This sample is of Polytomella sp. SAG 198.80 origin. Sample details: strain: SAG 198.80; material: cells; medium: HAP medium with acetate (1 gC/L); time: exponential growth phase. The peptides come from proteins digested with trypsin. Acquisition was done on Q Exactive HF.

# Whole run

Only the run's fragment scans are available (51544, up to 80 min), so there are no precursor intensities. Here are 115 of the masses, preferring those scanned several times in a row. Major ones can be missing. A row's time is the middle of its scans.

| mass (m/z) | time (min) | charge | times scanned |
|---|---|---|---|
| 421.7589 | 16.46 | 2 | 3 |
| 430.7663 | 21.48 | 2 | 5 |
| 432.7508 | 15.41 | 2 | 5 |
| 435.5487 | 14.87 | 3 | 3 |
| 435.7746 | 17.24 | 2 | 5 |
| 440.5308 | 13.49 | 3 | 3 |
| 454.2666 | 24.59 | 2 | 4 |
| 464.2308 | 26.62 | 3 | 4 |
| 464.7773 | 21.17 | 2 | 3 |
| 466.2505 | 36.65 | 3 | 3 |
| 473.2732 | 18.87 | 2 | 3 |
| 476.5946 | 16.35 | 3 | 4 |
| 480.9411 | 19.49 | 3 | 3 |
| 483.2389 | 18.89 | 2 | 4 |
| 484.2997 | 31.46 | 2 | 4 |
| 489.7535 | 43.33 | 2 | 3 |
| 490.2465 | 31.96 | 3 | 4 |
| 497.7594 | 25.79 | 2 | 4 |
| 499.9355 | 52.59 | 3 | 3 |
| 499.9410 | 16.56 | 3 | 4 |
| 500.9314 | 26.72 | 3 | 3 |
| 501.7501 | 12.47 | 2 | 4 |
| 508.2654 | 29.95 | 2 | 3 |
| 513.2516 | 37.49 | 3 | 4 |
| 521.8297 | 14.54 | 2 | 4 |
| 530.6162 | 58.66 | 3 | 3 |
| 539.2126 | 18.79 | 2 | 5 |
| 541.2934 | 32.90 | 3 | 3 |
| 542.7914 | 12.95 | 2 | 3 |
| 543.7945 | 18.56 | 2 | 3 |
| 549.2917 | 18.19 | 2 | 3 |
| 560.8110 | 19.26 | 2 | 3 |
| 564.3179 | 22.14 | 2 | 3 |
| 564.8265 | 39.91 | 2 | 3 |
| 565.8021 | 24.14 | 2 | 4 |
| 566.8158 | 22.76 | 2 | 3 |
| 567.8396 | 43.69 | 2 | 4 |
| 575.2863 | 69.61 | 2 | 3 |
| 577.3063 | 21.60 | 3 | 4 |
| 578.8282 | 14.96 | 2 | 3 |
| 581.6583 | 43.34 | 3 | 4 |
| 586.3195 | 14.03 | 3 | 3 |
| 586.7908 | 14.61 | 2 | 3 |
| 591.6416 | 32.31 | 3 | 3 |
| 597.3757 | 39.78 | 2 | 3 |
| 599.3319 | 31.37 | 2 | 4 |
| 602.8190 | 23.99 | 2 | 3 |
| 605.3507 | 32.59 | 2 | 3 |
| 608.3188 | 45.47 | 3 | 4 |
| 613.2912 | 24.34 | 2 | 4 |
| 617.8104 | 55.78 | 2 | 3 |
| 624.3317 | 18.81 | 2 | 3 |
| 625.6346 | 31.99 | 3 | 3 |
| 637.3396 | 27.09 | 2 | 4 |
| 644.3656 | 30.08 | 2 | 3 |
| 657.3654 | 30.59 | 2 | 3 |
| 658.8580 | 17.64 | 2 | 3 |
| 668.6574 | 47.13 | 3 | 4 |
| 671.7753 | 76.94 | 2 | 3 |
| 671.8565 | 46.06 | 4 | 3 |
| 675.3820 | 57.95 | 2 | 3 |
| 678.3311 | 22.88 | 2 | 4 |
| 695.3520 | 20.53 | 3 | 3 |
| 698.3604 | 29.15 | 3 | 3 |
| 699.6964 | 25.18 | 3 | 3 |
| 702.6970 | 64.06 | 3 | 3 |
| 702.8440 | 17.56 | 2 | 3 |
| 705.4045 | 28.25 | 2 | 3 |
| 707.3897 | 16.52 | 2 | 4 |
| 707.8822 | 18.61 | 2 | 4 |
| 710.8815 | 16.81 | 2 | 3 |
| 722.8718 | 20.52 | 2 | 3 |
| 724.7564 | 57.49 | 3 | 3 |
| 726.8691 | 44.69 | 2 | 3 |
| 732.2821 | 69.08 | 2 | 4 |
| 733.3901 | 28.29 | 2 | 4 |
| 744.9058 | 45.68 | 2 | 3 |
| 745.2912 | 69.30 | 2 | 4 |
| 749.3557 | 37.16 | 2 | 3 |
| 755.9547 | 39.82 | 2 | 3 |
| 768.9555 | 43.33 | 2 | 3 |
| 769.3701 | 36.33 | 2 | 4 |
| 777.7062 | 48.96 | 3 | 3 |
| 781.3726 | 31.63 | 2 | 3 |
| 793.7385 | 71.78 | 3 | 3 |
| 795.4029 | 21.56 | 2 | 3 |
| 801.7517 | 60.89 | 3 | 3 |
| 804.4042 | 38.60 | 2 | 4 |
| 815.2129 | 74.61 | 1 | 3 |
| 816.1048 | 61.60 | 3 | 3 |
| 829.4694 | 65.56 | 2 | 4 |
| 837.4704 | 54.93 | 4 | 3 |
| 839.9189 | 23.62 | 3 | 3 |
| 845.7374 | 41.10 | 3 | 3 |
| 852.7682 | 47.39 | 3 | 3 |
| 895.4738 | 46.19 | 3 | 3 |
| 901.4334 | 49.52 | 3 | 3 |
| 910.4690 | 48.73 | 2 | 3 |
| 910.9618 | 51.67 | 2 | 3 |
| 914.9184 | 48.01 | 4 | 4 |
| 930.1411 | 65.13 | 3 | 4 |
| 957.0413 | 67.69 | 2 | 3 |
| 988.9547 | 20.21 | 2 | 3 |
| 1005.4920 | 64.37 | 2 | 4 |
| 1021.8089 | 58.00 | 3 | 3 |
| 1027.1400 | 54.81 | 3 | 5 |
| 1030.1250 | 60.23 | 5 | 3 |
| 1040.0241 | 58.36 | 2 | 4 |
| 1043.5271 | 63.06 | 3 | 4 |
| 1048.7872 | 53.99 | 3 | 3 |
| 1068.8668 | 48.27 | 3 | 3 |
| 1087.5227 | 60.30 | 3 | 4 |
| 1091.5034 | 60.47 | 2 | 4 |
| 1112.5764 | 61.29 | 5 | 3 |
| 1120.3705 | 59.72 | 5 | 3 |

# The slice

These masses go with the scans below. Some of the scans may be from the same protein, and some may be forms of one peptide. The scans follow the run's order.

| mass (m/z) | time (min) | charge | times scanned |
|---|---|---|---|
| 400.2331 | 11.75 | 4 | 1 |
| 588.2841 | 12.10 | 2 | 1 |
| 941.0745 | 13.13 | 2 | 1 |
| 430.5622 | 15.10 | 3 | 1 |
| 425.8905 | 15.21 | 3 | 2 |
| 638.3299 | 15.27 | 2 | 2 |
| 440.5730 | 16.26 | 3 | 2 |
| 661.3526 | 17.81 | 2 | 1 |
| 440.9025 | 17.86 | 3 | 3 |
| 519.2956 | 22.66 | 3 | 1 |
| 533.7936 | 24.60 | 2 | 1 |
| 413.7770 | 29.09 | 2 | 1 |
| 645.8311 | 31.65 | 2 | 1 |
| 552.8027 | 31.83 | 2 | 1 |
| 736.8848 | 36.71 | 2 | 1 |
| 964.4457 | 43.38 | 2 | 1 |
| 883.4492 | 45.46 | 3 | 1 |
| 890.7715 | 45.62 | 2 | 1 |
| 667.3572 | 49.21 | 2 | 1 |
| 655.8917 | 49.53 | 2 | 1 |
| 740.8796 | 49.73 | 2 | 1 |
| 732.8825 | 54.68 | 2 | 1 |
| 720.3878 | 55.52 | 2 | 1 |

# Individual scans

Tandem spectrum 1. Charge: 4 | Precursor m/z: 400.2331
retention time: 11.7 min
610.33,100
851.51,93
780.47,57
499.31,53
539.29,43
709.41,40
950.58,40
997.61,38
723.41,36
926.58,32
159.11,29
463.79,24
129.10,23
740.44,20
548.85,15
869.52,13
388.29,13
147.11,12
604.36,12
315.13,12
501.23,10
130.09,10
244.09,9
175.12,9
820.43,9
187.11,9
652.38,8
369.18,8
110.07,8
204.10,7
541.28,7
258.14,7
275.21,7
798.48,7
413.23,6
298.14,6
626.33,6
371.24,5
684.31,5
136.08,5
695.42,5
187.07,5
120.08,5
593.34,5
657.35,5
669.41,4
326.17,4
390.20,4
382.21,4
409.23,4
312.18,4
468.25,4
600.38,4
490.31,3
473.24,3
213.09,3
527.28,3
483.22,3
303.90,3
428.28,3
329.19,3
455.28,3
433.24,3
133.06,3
Matches: {"SVAN(deam)QVAAVRPDLKK as its M+1 isotope": 0.70, "SVANQ(deam)VAAVRPDLKK as its M+1 isotope": 0.15}
Protein: Ribosomal eL28/Mak16 domain-containing protein (PPAR00522_LOCUS1073, A0A7S0UR37, Polytomella parva)
Peak labels for the leading candidate:
  129.10 y1-H2O
  130.09 y1-NH3
  147.11 y1
  159.11 a2
  187.11 b2
  258.14 b3
  275.21 y2
  315.13 internal AN(deam)Q
  326.17 internal PDL
  388.29 y3
  428.28 y7++
  455.28 y8-NH3++
  463.79 y8++
  468.25 internal VRPD
  473.24 a5
  483.22 b5-H2O
  490.31 y9-H2O++
  499.31 y9++
  501.23 b5
  539.29 b11-NH3++
  548.85 y10++
  600.38 y5
  604.36 y11-NH3++
  926.58 y8
  997.61 y9

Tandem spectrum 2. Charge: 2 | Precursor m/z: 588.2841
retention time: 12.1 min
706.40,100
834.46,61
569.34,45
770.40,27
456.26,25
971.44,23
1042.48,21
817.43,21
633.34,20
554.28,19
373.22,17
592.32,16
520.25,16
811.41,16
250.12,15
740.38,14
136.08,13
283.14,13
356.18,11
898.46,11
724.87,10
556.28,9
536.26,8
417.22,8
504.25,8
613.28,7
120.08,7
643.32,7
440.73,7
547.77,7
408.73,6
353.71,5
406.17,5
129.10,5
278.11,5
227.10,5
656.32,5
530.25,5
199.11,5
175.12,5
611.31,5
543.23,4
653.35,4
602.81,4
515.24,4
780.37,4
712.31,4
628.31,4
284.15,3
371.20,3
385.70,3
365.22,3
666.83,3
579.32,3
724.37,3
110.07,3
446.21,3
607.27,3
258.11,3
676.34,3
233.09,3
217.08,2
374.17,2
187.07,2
Matches: {"NYQHLM(ox)PTR": 0.99}
Protein: 60S ribosomal protein L27 (PPAR00522_LOCUS6452, A0A7S0YD97, Polytomella parva)
Peak labels:
  110.07 imm. H
  136.08 imm. Y
  175.12 y1
  250.12 a2
  278.11 b2
  353.71 y6-CH4SO++
  373.22 y3
  385.70 y6++
  406.17 b3
  440.73 y7-H2O++
  456.26 y4-CH4SO
  515.24 a4
  520.25 y4
  543.23 b4
  556.28 p-CH4SO++
  569.34 y5-CH4SO
  633.34 y5
  656.32 b5
  706.40 y6-CH4SO
  770.40 y6
  834.46 y7-CH4SO
  898.46 y7

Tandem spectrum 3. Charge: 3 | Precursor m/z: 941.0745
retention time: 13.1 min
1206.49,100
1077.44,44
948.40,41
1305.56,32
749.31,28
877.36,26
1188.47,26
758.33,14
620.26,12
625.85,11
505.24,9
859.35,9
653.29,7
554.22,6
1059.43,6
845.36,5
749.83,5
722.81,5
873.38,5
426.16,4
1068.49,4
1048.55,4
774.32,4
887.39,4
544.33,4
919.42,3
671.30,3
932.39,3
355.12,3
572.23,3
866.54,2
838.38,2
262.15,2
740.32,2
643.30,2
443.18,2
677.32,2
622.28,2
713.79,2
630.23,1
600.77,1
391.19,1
Matches: {"EGEGAQVSKAEEDNAVEEAQEDNESR as its M+1 isotope": 0.98}
Protein: Uncharacterized protein (PPAR00522_LOCUS4891, A0A7S0UT21, Polytomella parva)
Peak labels:
  262.15 y2
  355.12 b4-H2O
  391.19 y3
  426.16 b5-H2O
  505.24 y4
  554.22 b6-H2O
  572.23 b6
  620.26 y5
  653.29 y11++
  671.30 b7
  722.81 b14++
  740.32 b8-H2O
  749.31 y6
  749.83 b15-NH3++
  758.33 b8
  859.35 y7-H2O
  877.36 y7
  932.39 y16++
  948.40 y8
  1059.43 y9-H2O
  1068.49 b11-H2O
  1077.44 y9
  1188.47 y10-H2O
  1206.49 y10
  1305.56 y11

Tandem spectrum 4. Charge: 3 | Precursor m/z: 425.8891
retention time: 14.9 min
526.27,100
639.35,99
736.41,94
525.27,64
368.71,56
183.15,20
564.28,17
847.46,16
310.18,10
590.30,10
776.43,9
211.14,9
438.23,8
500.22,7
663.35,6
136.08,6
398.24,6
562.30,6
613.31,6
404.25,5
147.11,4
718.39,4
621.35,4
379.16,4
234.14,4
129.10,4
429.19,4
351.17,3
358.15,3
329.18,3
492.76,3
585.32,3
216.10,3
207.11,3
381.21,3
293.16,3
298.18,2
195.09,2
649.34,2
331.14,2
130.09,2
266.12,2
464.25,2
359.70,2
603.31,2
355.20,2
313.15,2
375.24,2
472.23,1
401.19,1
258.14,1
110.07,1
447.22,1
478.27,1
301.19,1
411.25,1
Matches: {"AYGHALVC(cam)GLSK": 0.90}
Protein: 60S ribosomal protein L27 (PPAR00522_LOCUS6452, A0A7S0YD97, Polytomella parva)
Peak labels:
  110.07 imm. H
  129.10 y1-H2O
  130.09 y1-NH3
  136.08 imm. Y
  147.11 y1
  207.11 a2
  234.14 y2
  401.19 a4
  404.25 y4
  429.19 b4
  472.23 a5
  500.22 b5
  564.28 y5
  585.32 a6
  613.31 b6
  663.35 y6
  776.43 y7
  847.46 y8

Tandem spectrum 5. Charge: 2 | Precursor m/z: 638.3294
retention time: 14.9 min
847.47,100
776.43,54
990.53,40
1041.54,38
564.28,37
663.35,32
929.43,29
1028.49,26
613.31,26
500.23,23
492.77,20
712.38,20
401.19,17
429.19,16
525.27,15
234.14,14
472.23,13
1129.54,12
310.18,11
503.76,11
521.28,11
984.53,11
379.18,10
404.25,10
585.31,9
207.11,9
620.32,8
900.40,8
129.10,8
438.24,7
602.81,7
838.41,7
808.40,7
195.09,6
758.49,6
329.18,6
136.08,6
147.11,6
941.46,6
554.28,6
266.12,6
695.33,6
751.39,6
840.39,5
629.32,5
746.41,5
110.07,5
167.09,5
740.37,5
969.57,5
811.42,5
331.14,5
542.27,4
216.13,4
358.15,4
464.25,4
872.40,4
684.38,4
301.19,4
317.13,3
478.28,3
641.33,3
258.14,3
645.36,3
Same neutral mass as scan 4, at another charge and at about the same time. Recurring here: that scan's b6, y1, y2, y4, y5, y6, y7 and y8.
Matches: {"AYGHALVC(cam)GLSK": 0.99}
Protein: 60S ribosomal protein L27 (PPAR00522_LOCUS6452, A0A7S0YD97, Polytomella parva)
Peak labels:
  110.07 imm. H
  129.10 y1-H2O
  136.08 imm. Y
  147.11 y1
  167.09 internal GH-CO
  195.09 internal GH
  207.11 a2
  216.13 y2-H2O
  234.14 y2
  258.14 internal GLS
  266.12 internal GHA
  317.13 internal VC(cam)G
  331.14 internal C(cam)GL
  358.15 internal YGH
  401.19 a4
  404.25 y4
  429.19 b4
  472.23 a5
  492.77 y9++
  500.23 b5
  521.28 y10++
  564.28 y5
  585.31 a6
  602.81 y11++
  613.31 b6
  629.32 p-H2O++
  663.35 y6
  712.38 b7
  776.43 y7
  847.47 y8
  872.40 b8
  929.43 b9
  984.53 y9
  1041.54 y10
  1129.54 b11

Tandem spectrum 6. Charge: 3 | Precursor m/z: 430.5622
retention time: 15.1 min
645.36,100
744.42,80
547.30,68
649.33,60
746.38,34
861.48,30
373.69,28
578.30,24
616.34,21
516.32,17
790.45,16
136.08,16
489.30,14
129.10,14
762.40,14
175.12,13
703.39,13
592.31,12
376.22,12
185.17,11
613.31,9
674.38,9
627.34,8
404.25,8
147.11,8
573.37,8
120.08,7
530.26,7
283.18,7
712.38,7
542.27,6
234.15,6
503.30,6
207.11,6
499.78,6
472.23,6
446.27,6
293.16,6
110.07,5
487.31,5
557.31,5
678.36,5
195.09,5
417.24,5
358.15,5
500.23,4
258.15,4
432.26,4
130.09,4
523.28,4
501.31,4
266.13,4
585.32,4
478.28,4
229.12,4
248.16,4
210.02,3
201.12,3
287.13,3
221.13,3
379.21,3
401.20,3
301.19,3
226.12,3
Relative to scan 4, the neutral mass is about 14.02 Da heavier. Recurring here: that scan's b5, b6, y1, y2 and y4. Shifted by that mass: scan 4's y5 to 578.30, y7 to 790.45, y8 to 861.48.
Matches: {"AYGHALVC(pam)GLSK": 0.90}
Protein: 60S ribosomal protein L27 (PPAR00522_LOCUS6452, A0A7S0YD97, Polytomella parva)
Peak labels:
  110.07 imm. H
  129.10 y1-H2O
  130.09 y1-NH3
  136.08 imm. Y
  147.11 y1
  207.11 a2
  234.15 y2
  404.25 y4
  472.23 b9++
  499.78 y9++
  500.23 b5
  578.30 y5
  613.31 b6
  712.38 b7
  790.45 y7
  861.48 y8

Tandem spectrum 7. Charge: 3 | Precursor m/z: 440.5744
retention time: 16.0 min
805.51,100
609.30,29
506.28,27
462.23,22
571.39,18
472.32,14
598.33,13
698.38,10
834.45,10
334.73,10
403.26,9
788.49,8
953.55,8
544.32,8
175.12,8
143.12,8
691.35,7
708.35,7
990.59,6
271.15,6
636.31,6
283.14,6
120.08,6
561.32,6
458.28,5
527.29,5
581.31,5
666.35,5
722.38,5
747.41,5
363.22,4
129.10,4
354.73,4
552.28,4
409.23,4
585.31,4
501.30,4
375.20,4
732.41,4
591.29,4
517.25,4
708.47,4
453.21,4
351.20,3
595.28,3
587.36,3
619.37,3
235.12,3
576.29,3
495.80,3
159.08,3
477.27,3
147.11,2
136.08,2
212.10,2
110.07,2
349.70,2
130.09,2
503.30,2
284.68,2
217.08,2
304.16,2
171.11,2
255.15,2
Matches: {"KNLNGAIFSAER": 0.99}
Protein: Ribosomal eL28/Mak16 domain-containing protein (PPAR00522_LOCUS1073, A0A7S0UR37, Polytomella parva)
Peak labels:
  120.08 imm. F
  175.12 y1
  255.15 b5-H2O++
  304.16 y2
  375.20 y3
  462.23 y4
  527.29 b5
  581.31 b6-NH3
  591.29 y5-H2O
  598.33 b6
  609.30 y5

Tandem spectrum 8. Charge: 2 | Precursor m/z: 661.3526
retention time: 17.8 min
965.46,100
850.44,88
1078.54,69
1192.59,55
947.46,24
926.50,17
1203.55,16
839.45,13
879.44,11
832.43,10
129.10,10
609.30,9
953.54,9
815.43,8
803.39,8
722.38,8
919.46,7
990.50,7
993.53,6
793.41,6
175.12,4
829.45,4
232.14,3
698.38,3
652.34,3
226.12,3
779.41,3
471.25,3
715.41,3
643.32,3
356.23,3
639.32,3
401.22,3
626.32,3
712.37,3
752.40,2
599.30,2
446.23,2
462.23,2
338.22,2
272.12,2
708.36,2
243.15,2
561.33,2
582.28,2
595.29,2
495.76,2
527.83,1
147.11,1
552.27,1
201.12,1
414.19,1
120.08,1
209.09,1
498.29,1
Matches: {"KNLN(deam)GAIFSAER as its M+1 isotope": 0.90}
Protein: Ribosomal eL28/Mak16 domain-containing protein (PPAR00522_LOCUS1073, A0A7S0UR37, Polytomella parva)
Peak labels:
  120.08 imm. F
  175.12 y1
  226.12 b2-NH3
  243.15 b2
  338.22 b3-H2O
  356.23 b3
  462.23 y4
  471.25 b4
  582.28 b6-NH3
  599.30 b6
  609.30 y5
  652.34 p-NH3++
  722.38 y6
  793.41 y7
  832.43 y8-H2O
  850.44 y8
  947.46 y9-H2O
  965.46 y9
  1078.54 y10
  1192.59 y11

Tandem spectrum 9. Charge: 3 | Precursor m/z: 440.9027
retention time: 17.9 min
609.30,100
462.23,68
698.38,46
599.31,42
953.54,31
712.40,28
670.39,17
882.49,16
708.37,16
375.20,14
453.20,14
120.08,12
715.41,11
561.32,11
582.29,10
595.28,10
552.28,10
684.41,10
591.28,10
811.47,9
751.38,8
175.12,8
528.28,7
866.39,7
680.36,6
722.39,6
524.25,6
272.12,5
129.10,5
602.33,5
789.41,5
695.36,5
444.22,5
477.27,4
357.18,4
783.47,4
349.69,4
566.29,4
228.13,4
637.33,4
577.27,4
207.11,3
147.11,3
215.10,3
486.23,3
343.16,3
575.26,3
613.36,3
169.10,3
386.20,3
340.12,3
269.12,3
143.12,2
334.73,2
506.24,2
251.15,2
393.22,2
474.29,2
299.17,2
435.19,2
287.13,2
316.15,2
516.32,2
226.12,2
Against scan 7, the neutral mass is about 0.98 Da heavier. Shared peaks include scan 7's y1, y3, y4 and y5. Shifted by that mass: that scan's b5 to 528.28, b6 to 599.31.
Matches: {"KNLN(deam)GAIFSAER": 0.90, "KN(deam)LNGAIFSAER": 0.10}
Positional isomers that this scan does not fully resolve.
Protein: Ribosomal eL28/Mak16 domain-containing protein (PPAR00522_LOCUS1073, A0A7S0UR37, Polytomella parva)
Peak labels for the leading candidate:
  120.08 imm. F
  175.12 y1
  226.12 b2-NH3
  228.13 internal NL
  287.13 y2-NH3
  343.16 internal NLN(deam)
  357.18 internal LN(deam)GA
  375.20 y3
  444.22 y4-H2O
  462.23 y4
  528.28 b5
  582.29 b6-NH3
  591.28 y5-H2O
  599.31 b6
  609.30 y5
  712.40 b7
  722.39 y6

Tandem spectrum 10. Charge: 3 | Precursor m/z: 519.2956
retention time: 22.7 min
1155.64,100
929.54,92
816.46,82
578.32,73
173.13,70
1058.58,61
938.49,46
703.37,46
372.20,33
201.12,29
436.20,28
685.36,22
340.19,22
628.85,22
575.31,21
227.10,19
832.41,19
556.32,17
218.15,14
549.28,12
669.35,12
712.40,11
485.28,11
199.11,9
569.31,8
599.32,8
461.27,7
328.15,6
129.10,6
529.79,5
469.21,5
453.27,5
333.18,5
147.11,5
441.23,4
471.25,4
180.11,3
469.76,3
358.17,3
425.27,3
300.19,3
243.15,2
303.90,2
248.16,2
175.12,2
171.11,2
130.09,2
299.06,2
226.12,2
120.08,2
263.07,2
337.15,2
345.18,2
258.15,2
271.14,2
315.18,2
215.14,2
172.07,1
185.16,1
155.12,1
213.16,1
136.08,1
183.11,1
Matches: {"SLVTPELLQNKDAK": 0.99}
Protein: 60S ribosomal protein L27 (PPAR00522_LOCUS6452, A0A7S0YD97, Polytomella parva)
Peak labels:
  129.10 y1-H2O
  130.09 y1-NH3
  147.11 y1
  171.11 internal TP-CO
  173.13 a2
  183.11 b2-H2O
  185.16 internal LV-CO
  199.11 internal TP
  201.12 b2
  213.16 internal LV
  218.15 y2
  227.10 internal PE
  243.15 internal NK
  300.19 b3
  328.15 internal TPE
  333.18 y3
  340.19 internal PEL
  358.17 internal NKD
  441.23 internal TPEL
  453.27 internal PELL
  461.27 y4
  529.79 y9++
  569.31 y10-H2O++
  575.31 y5
  578.32 y10++
  628.85 y11++
  685.36 y6-H2O
  703.37 y6
  816.46 y7
  929.54 y8
  1058.58 y9
  1155.64 y10

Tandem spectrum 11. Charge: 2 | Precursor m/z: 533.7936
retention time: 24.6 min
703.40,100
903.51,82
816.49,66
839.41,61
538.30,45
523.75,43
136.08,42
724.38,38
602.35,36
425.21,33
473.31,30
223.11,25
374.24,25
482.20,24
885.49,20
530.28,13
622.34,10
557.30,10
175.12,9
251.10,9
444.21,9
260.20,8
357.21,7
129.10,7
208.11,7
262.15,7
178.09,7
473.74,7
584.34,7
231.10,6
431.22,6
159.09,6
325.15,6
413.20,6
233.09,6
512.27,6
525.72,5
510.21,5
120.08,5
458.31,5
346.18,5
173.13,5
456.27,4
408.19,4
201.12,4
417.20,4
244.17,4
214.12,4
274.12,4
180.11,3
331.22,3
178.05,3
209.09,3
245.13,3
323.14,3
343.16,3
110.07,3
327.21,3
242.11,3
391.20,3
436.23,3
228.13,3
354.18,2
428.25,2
Matches: {"YSLTEVNLK": 0.99}
Protein: 60S ribosomal protein L27 (PPAR00522_LOCUS6452, A0A7S0YD97, Polytomella parva)
Peak labels:
  129.10 y1-H2O
  136.08 imm. Y
  173.13 internal SL-CO
  201.12 internal SL
  214.12 internal VN
  223.11 a2
  228.13 internal NL
  231.10 internal TE
  233.09 b2-H2O
  251.10 b2
  260.20 y2
  325.15 internal EVN-H2O
  327.21 internal VNL
  343.16 internal EVN
  346.18 b3-H2O
  357.21 y3-NH3
  374.24 y3
  431.22 internal SLTE
  444.21 internal TEVN
  473.31 y4
  584.34 y5-H2O
  602.35 y5
  703.40 y6
  816.49 y7
  903.51 y8

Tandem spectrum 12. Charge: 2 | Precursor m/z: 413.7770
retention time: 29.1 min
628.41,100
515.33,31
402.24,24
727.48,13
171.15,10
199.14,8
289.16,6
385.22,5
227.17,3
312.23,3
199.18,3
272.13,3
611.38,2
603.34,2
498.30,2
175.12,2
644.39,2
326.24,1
Matches: {"VVLLLGGR": 0.99}
Protein: 60S ribosomal protein L27 (PPAR00522_LOCUS6452, A0A7S0YD97, Polytomella parva)
Peak labels:
  171.15 a2
  175.12 y1
  199.14 b2
  199.18 internal LL-CO
  227.17 internal LL
  272.13 y3-NH3
  289.16 y3
  312.23 b3
  326.24 internal VLL
  385.22 y4-NH3
  402.24 y4
  498.30 y5-NH3
  515.33 y5
  611.38 y6-NH3
  628.41 y6
  727.48 y7

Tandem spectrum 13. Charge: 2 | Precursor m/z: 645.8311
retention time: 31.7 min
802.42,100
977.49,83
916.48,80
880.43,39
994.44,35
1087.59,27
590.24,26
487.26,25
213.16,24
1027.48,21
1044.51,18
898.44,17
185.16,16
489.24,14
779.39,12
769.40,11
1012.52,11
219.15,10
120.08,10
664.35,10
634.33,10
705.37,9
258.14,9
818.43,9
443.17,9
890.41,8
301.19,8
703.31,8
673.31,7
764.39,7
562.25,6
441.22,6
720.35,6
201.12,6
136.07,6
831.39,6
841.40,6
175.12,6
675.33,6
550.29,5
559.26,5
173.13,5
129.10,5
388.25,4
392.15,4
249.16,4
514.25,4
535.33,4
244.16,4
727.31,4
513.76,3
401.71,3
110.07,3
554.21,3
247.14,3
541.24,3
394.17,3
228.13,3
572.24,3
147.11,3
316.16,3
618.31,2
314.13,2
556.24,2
Matches: {"FVQNPAFWGPK": 0.99}
Protein: tRNA (guanine(26)-N(2))-dimethyltransferase (PPAR00522_LOCUS9927, A0A7S0UWQ1, Polytomella parva)
Peak labels:
  120.08 imm. F
  129.10 y1-H2O
  147.11 y1
  219.15 a2
  244.16 y2
  247.14 b2
  301.19 y3
  316.16 internal PAF
  401.71 y7++
  487.26 y4
  489.24 b4
  514.25 y9-NH3++
  559.26 internal PAFWG
  634.33 y5
  705.37 y6
  802.42 y7
  1027.48 y9-NH3
  1044.51 y9

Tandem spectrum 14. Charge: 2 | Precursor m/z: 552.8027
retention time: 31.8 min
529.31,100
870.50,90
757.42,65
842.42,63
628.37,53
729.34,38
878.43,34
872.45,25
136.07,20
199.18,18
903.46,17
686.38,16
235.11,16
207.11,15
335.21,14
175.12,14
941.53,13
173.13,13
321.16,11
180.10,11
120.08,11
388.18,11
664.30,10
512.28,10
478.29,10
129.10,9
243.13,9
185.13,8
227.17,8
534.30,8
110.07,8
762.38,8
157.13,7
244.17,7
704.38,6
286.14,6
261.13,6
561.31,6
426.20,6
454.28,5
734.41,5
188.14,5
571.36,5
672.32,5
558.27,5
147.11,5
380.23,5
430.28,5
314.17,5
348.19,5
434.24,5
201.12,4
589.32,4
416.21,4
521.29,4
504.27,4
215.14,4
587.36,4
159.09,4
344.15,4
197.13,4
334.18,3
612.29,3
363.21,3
Matches: {"YALEVPSIGR": 0.99}
Protein: tRNA (guanine(26)-N(2))-dimethyltransferase (PPAR00522_LOCUS9927, A0A7S0UWQ1, Polytomella parva)
Peak labels:
  136.07 imm. Y
  157.13 internal AL-CO
  173.13 internal SI-CO
  175.12 y1
  185.13 internal AL
  197.13 internal VP
  201.12 internal SI
  207.11 a2
  215.14 internal LE-CO
  235.11 b2
  243.13 internal LE
  314.17 internal ALE
  348.19 b3
  512.28 y5-NH3
  529.31 y5
  628.37 y6
  757.42 y7
  870.50 y8
  941.53 y9

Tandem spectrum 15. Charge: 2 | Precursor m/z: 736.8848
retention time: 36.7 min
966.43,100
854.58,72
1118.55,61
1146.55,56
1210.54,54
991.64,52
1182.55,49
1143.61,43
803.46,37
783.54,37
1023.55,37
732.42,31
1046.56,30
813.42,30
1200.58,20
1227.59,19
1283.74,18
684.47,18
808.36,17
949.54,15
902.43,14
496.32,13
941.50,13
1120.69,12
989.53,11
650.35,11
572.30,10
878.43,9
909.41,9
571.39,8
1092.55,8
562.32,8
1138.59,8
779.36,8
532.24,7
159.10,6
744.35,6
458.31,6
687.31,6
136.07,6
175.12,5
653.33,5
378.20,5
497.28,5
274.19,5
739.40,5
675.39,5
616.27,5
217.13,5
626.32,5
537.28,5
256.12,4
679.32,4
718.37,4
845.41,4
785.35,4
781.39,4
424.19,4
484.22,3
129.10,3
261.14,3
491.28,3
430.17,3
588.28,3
Matches: {"LSEPGWAGIALSGSK": 0.99}
Protein: Uncharacterized protein (PPAR00522_LOCUS86, A0A7S0Y943, Polytomella parva)
Peak labels:
  129.10 y1-H2O
  378.20 y4
  491.28 y5
  562.32 y6
  572.30 y12++
  675.39 y7
  732.42 y8
  803.46 y9
  989.53 y10
  1046.56 y11
  1143.61 y12

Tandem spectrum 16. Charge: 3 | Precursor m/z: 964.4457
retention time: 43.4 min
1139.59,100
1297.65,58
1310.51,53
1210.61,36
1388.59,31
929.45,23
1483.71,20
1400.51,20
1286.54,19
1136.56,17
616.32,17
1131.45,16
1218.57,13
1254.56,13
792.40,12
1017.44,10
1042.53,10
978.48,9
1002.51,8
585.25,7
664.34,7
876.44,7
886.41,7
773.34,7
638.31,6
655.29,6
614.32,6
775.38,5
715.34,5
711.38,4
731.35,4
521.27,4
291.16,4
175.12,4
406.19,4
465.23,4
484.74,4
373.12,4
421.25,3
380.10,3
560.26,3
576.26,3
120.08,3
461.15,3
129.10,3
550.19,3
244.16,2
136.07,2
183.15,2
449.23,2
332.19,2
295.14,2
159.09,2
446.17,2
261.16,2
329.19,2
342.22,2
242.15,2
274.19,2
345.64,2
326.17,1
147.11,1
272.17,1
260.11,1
Matches: {"C(cam)PDTGSGFIM(ox)GGPIWSAPIHQQDFVR as its M+2 isotope": 0.90}
Protein: tRNA (guanine(26)-N(2))-dimethyltransferase (PPAR00522_LOCUS9927, A0A7S0UWQ1, Polytomella parva)
Peak labels:
  120.08 imm. F
  159.09 imm. W
  175.12 y1
  261.16 internal FI
  274.19 y2
  373.12 b3
  421.25 y3
  465.23 y7++
  664.34 y5
  775.38 y6-NH3
  792.40 y6
  929.45 y7
  1042.53 y8
  1136.56 y20++
  1139.59 y9
  1210.61 y10
  1297.65 y11
  1388.59 b14-H2O
  1483.71 y12

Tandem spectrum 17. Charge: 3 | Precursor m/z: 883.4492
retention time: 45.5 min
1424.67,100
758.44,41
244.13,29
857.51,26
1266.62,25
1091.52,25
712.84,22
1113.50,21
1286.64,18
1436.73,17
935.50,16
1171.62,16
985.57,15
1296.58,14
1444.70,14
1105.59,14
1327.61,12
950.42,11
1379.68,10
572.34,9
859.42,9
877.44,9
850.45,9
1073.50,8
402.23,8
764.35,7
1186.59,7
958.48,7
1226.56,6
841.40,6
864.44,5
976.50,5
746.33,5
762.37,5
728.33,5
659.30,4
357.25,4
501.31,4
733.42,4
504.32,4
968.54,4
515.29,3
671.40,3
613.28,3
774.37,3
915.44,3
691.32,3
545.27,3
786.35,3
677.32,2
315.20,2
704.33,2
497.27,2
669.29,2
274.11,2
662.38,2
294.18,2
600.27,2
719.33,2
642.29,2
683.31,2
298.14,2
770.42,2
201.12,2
Matches: {"FSGLANSSIVDISADGEQVSVAVSAPK": 0.99}
Protein: Ribosomal eL28/Mak16 domain-containing protein (PPAR00522_LOCUS1073, A0A7S0UR37, Polytomella parva)
Peak labels:
  315.20 y3
  402.23 y4
  501.31 y5
  572.34 y6
  659.30 b7-H2O
  671.40 y7
  677.32 b7
  746.33 b8-H2O
  758.44 y8
  764.35 b8
  770.42 y16-H2O++
  857.51 y9
  859.42 b9-H2O
  877.44 b9
  958.48 b10-H2O
  968.54 y10-NH3
  976.50 b10
  985.57 y10
  1073.50 b11-H2O
  1091.52 b11
  1171.62 y12
  1186.59 b12-H2O
  1286.64 y13
  1444.70 y15

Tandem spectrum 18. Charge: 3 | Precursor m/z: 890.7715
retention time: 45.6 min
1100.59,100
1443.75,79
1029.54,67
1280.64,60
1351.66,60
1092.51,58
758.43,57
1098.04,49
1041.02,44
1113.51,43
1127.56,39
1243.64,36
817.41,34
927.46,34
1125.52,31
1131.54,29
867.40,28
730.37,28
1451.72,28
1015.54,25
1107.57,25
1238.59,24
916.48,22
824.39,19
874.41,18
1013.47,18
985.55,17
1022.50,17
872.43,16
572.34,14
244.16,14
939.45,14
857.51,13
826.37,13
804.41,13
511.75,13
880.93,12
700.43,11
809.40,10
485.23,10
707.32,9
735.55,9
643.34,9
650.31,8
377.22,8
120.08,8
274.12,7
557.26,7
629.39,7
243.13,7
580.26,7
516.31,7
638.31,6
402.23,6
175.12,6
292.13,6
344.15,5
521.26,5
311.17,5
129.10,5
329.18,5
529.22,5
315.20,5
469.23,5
Matches: {"FSGLANSSIVDISADGEQVSVAVSAPK plus a sodium ion in place of a proton (+21.982 Da), site not determined": 0.40}
Protein: Ribosomal eL28/Mak16 domain-containing protein (PPAR00522_LOCUS1073, A0A7S0UR37, Polytomella parva), if the peptide is right
Peak labels:
  120.08 imm. F
  129.10 y1-H2O
  244.16 y2
  274.12 b3-H2O
  292.13 b3
  315.20 y3
  402.23 y4
  572.34 y6
  758.43 y8
  857.51 y9
  1041.02 y21++
  1098.04 y22++
  1113.51 b11

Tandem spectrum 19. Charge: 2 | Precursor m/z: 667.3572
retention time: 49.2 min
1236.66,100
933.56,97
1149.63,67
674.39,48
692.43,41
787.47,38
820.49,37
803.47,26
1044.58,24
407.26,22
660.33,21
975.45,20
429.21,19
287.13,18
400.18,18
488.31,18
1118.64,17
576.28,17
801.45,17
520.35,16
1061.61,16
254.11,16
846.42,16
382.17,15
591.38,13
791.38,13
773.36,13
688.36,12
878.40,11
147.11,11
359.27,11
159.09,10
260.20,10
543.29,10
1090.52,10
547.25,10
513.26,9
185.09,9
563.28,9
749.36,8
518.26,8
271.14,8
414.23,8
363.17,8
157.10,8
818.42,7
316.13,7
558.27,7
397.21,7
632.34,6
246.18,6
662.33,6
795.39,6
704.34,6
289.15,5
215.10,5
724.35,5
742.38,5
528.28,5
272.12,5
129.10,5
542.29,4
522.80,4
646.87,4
Matches: {"PSSQFLWELVK": 0.99}
Protein: Ribosomal eL28/Mak16 domain-containing protein (PPAR00522_LOCUS1073, A0A7S0UR37, Polytomella parva)
Peak labels:
  129.10 y1-H2O
  147.11 y1
  157.10 a2
  185.09 b2
  246.18 y2
  254.11 b3-H2O
  272.12 b3
  316.13 internal WE
  359.27 y3
  363.17 internal SQF
  382.17 b4-H2O
  400.18 b4
  429.21 internal LWE
  488.31 y4
  522.80 y8-H2O++
  542.29 internal LWEL
  547.25 b5
  576.28 internal FLWE
  632.34 a6
  660.33 b6
  674.39 y5
  787.47 y6
  818.42 a7
  846.42 b7
  975.45 b8
  1044.58 y8-H2O
  1149.63 y9
  1236.66 y10

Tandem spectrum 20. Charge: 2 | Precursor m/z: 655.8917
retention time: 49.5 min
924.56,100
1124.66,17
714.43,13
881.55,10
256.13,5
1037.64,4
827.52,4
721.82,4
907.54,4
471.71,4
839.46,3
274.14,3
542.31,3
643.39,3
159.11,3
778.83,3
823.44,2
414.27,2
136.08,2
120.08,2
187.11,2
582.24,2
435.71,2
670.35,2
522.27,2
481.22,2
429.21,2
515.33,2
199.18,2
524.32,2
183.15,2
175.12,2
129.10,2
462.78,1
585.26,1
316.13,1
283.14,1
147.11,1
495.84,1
Matches: {"SVSLPLAQILNR": 0.99}
Protein: Endoplasmic reticulum transmembrane protein (PPAR00522_LOCUS20435, A0A7S0YPA9, Polytomella parva)
Peak labels:
  159.11 a2
  175.12 y1
  187.11 b2
  256.13 b3-H2O
  274.14 b3
  462.78 y8++
  515.33 y4
  643.39 y5
  714.43 y6
  827.52 y7
  907.54 y8-NH3
  924.56 y8
  1037.64 y9

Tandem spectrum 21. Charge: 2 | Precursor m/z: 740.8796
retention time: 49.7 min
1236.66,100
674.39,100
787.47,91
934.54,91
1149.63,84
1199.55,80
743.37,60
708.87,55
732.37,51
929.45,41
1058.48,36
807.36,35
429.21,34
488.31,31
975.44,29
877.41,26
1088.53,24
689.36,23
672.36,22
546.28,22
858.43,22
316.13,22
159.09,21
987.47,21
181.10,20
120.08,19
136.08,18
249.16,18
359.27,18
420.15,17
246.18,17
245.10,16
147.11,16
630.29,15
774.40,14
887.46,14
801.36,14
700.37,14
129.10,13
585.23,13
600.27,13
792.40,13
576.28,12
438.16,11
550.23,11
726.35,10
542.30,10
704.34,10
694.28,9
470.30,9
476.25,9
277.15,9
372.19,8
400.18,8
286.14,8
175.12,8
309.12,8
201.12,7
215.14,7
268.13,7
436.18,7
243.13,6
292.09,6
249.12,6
Relative to scan 19, the neutral mass is about 147.04 Da heavier. Shared peaks include that scan's y1, y2, y3, y4, y5, y6, y9 and y10. Moved by the same mass: that scan's b5 to 694.28 (b6 here), b6 to 807.36 (b7 here).
Matches: {"M(ox)PSSQFLWELVK": 0.99}
Protein: Ribosomal eL28/Mak16 domain-containing protein (PPAR00522_LOCUS1073, A0A7S0UR37, Polytomella parva)
Peak labels:
  120.08 imm. F
  129.10 y1-H2O
  147.11 y1
  159.09 imm. W
  181.10 b2-CH4SO
  215.14 internal EL-CO
  243.13 internal EL
  245.10 b2
  246.18 y2
  268.13 b3-CH4SO
  316.13 internal WE
  359.27 y3
  400.18 internal PSSQ
  429.21 internal LWE
  470.30 y4-H2O
  476.25 internal SQFL
  488.31 y4
  542.30 internal LWEL
  576.28 internal FLWE
  630.29 b6-CH4SO
  674.39 y5
  694.28 b6
  708.87 p-CH4SO++
  732.37 p-NH3++
  743.37 b7-CH4SO
  787.47 y6
  807.36 b7
  929.45 b8-CH4SO
  934.54 y7
  975.44 b8-H2O
  1149.63 y9
  1236.66 y10

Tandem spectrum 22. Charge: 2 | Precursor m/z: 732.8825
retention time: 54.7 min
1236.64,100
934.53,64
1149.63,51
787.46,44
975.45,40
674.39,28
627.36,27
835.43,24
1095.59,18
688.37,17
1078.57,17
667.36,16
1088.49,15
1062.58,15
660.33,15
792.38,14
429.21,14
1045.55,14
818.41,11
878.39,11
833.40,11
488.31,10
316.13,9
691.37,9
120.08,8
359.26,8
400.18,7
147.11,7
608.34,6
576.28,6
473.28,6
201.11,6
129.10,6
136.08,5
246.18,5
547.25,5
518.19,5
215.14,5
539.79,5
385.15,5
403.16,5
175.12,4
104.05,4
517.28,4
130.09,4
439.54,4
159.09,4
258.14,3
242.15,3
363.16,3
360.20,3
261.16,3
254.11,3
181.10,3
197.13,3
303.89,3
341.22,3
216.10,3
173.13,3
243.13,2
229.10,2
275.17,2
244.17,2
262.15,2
Against scan 21, the neutral mass is about 15.99 Da lighter. Recurring here: that scan's y2, y3, y4, y5, y6, y7, y9 and y10. Moved by the same mass: scan 21's b2 to 229.10.
Matches: {"MPSSQFLWELVK": 0.99}
Protein: Ribosomal eL28/Mak16 domain-containing protein (PPAR00522_LOCUS1073, A0A7S0UR37, Polytomella parva)
Peak labels:
  104.05 imm. M
  120.08 imm. F
  129.10 y1-H2O
  130.09 y1-NH3
  147.11 y1
  159.09 imm. W
  215.14 internal EL-CO
  216.10 internal SQ
  229.10 b2
  243.13 internal EL
  246.18 y2
  261.16 internal FL
  316.13 b3
  359.26 y3
  363.16 internal SQF
  385.15 b4-H2O
  403.16 b4
  429.21 internal LWE
  488.31 y4
  547.25 internal PSSQF
  576.28 internal FLWE
  660.33 internal PSSQFL
  667.36 y11++
  674.39 y5
  787.46 y6
  934.53 y7
  1062.58 y8
  1088.49 b9-H2O
  1149.63 y9
  1236.64 y10

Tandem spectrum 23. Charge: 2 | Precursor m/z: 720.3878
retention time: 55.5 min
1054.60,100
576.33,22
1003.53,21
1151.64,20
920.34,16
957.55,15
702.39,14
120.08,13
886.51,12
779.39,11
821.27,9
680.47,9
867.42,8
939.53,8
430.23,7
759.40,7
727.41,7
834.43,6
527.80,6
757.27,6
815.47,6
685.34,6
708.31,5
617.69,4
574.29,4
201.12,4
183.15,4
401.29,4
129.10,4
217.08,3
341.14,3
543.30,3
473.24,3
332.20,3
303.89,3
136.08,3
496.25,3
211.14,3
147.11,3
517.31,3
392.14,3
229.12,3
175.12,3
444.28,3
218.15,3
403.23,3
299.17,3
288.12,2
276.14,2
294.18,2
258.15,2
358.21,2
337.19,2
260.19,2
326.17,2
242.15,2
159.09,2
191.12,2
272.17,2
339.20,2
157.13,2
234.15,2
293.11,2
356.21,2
Matches: {"TDAPPAAIWDILR as its M+1 isotope": 0.99}
Protein: tRNA (guanine(26)-N(2))-dimethyltransferase (PPAR00522_LOCUS9927, A0A7S0UWQ1, Polytomella parva)
Peak labels:
  159.09 imm. W
  175.12 y1
  201.12 internal DI-CO
  217.08 b2
  229.12 internal DI
  288.12 b3
  401.29 y3
  527.80 y9++
  576.33 y10++
  702.39 y5
  815.47 y6
  886.51 y7
  957.55 y8
  1054.60 y9

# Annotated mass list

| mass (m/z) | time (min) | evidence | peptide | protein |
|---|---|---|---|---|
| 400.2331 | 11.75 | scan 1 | SVAN(deam)QVAAVRPDLKK as its M+1 isotope (uncertain) | Ribosomal eL28/Mak16 domain-containing protein (A0A7S0UR37) |
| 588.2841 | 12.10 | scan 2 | NYQHLM(ox)PTR | 60S ribosomal protein L27 (A0A7S0YD97) |
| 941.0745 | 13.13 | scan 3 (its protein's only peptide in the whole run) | EGEGAQVSKAEEDNAVEEAQEDNESR as its M+1 isotope | Uncharacterized protein (A0A7S0UT21) (rests on one peptide) |
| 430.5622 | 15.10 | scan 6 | AYGHALVC(pam)GLSK | 60S ribosomal protein L27 (A0A7S0YD97) |
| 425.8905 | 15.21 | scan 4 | AYGHALVC(cam)GLSK | 60S ribosomal protein L27 (A0A7S0YD97) |
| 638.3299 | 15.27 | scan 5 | AYGHALVC(cam)GLSK | 60S ribosomal protein L27 (A0A7S0YD97) |
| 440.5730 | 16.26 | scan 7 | KNLNGAIFSAER | Ribosomal eL28/Mak16 domain-containing protein (A0A7S0UR37) |
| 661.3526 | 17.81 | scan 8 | KNLN(deam)GAIFSAER as its M+1 isotope | Ribosomal eL28/Mak16 domain-containing protein (A0A7S0UR37) |
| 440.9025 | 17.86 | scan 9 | KNLN(deam)GAIFSAER (site uncertain) | Ribosomal eL28/Mak16 domain-containing protein (A0A7S0UR37) |
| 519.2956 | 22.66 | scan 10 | SLVTPELLQNKDAK | 60S ribosomal protein L27 (A0A7S0YD97) |
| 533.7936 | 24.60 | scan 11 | YSLTEVNLK | 60S ribosomal protein L27 (A0A7S0YD97) |
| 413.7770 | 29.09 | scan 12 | VVLLLGGR | 60S ribosomal protein L27 (A0A7S0YD97) |
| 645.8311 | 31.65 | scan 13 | FVQNPAFWGPK | tRNA (guanine(26)-N(2))-dimethyltransferase (A0A7S0UWQ1) |
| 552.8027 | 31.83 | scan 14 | YALEVPSIGR | tRNA (guanine(26)-N(2))-dimethyltransferase (A0A7S0UWQ1) |
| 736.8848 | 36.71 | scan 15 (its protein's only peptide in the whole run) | LSEPGWAGIALSGSK | Uncharacterized protein (A0A7S0Y943) (rests on one peptide) |
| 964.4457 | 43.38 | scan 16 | C(cam)PDTGSGFIM(ox)GGPIWSAPIHQQDFVR as its M+2 isotope | tRNA (guanine(26)-N(2))-dimethyltransferase (A0A7S0UWQ1) |
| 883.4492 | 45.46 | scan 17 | FSGLANSSIVDISADGEQVSVAVSAPK | Ribosomal eL28/Mak16 domain-containing protein (A0A7S0UR37) |
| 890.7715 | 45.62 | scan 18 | FSGLANSSIVDISADGEQVSVAVSAPK, carrying a sodium ion in place of a proton (+21.982 Da) at an undetermined site (only a guess) | Ribosomal eL28/Mak16 domain-containing protein (A0A7S0UR37), if the peptide is right |
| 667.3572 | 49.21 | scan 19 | PSSQFLWELVK | Ribosomal eL28/Mak16 domain-containing protein (A0A7S0UR37) |
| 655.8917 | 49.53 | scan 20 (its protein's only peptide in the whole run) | SVSLPLAQILNR | Endoplasmic reticulum transmembrane protein (A0A7S0YPA9) (rests on one peptide) |
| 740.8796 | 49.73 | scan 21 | M(ox)PSSQFLWELVK | Ribosomal eL28/Mak16 domain-containing protein (A0A7S0UR37) |
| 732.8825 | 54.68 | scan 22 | MPSSQFLWELVK | Ribosomal eL28/Mak16 domain-containing protein (A0A7S0UR37) |
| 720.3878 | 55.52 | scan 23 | TDAPPAAIWDILR as its M+1 isotope | tRNA (guanine(26)-N(2))-dimethyltransferase (A0A7S0UWQ1) |

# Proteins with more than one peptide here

- Scans 1, 7, 8, 9, 17, 19, 21 and 22: 5 peptides of Ribosomal eL28/Mak16 domain-containing protein (PPAR00522_LOCUS1073, A0A7S0UR37, Polytomella parva). These scans cover residues 1-12, 20-31, 42-68 and 92-106 of its 128 residues. Scan 18 may belong here too.
- Scans 2, 4, 5, 6, 10, 11 and 12: 5 peptides of 60S ribosomal protein L27 (PPAR00522_LOCUS6452, A0A7S0YD97, Polytomella parva). These scans cover residues 9-16, 36-47 and 75-106 of its 135 residues.
- Scans 13, 14, 16 and 23: 4 peptides of tRNA (guanine(26)-N(2))-dimethyltransferase (PPAR00522_LOCUS9927, A0A7S0UWQ1, Polytomella parva). These scans cover residues 132-141, 346-371, 451-463 and 514-524 of its 554 residues.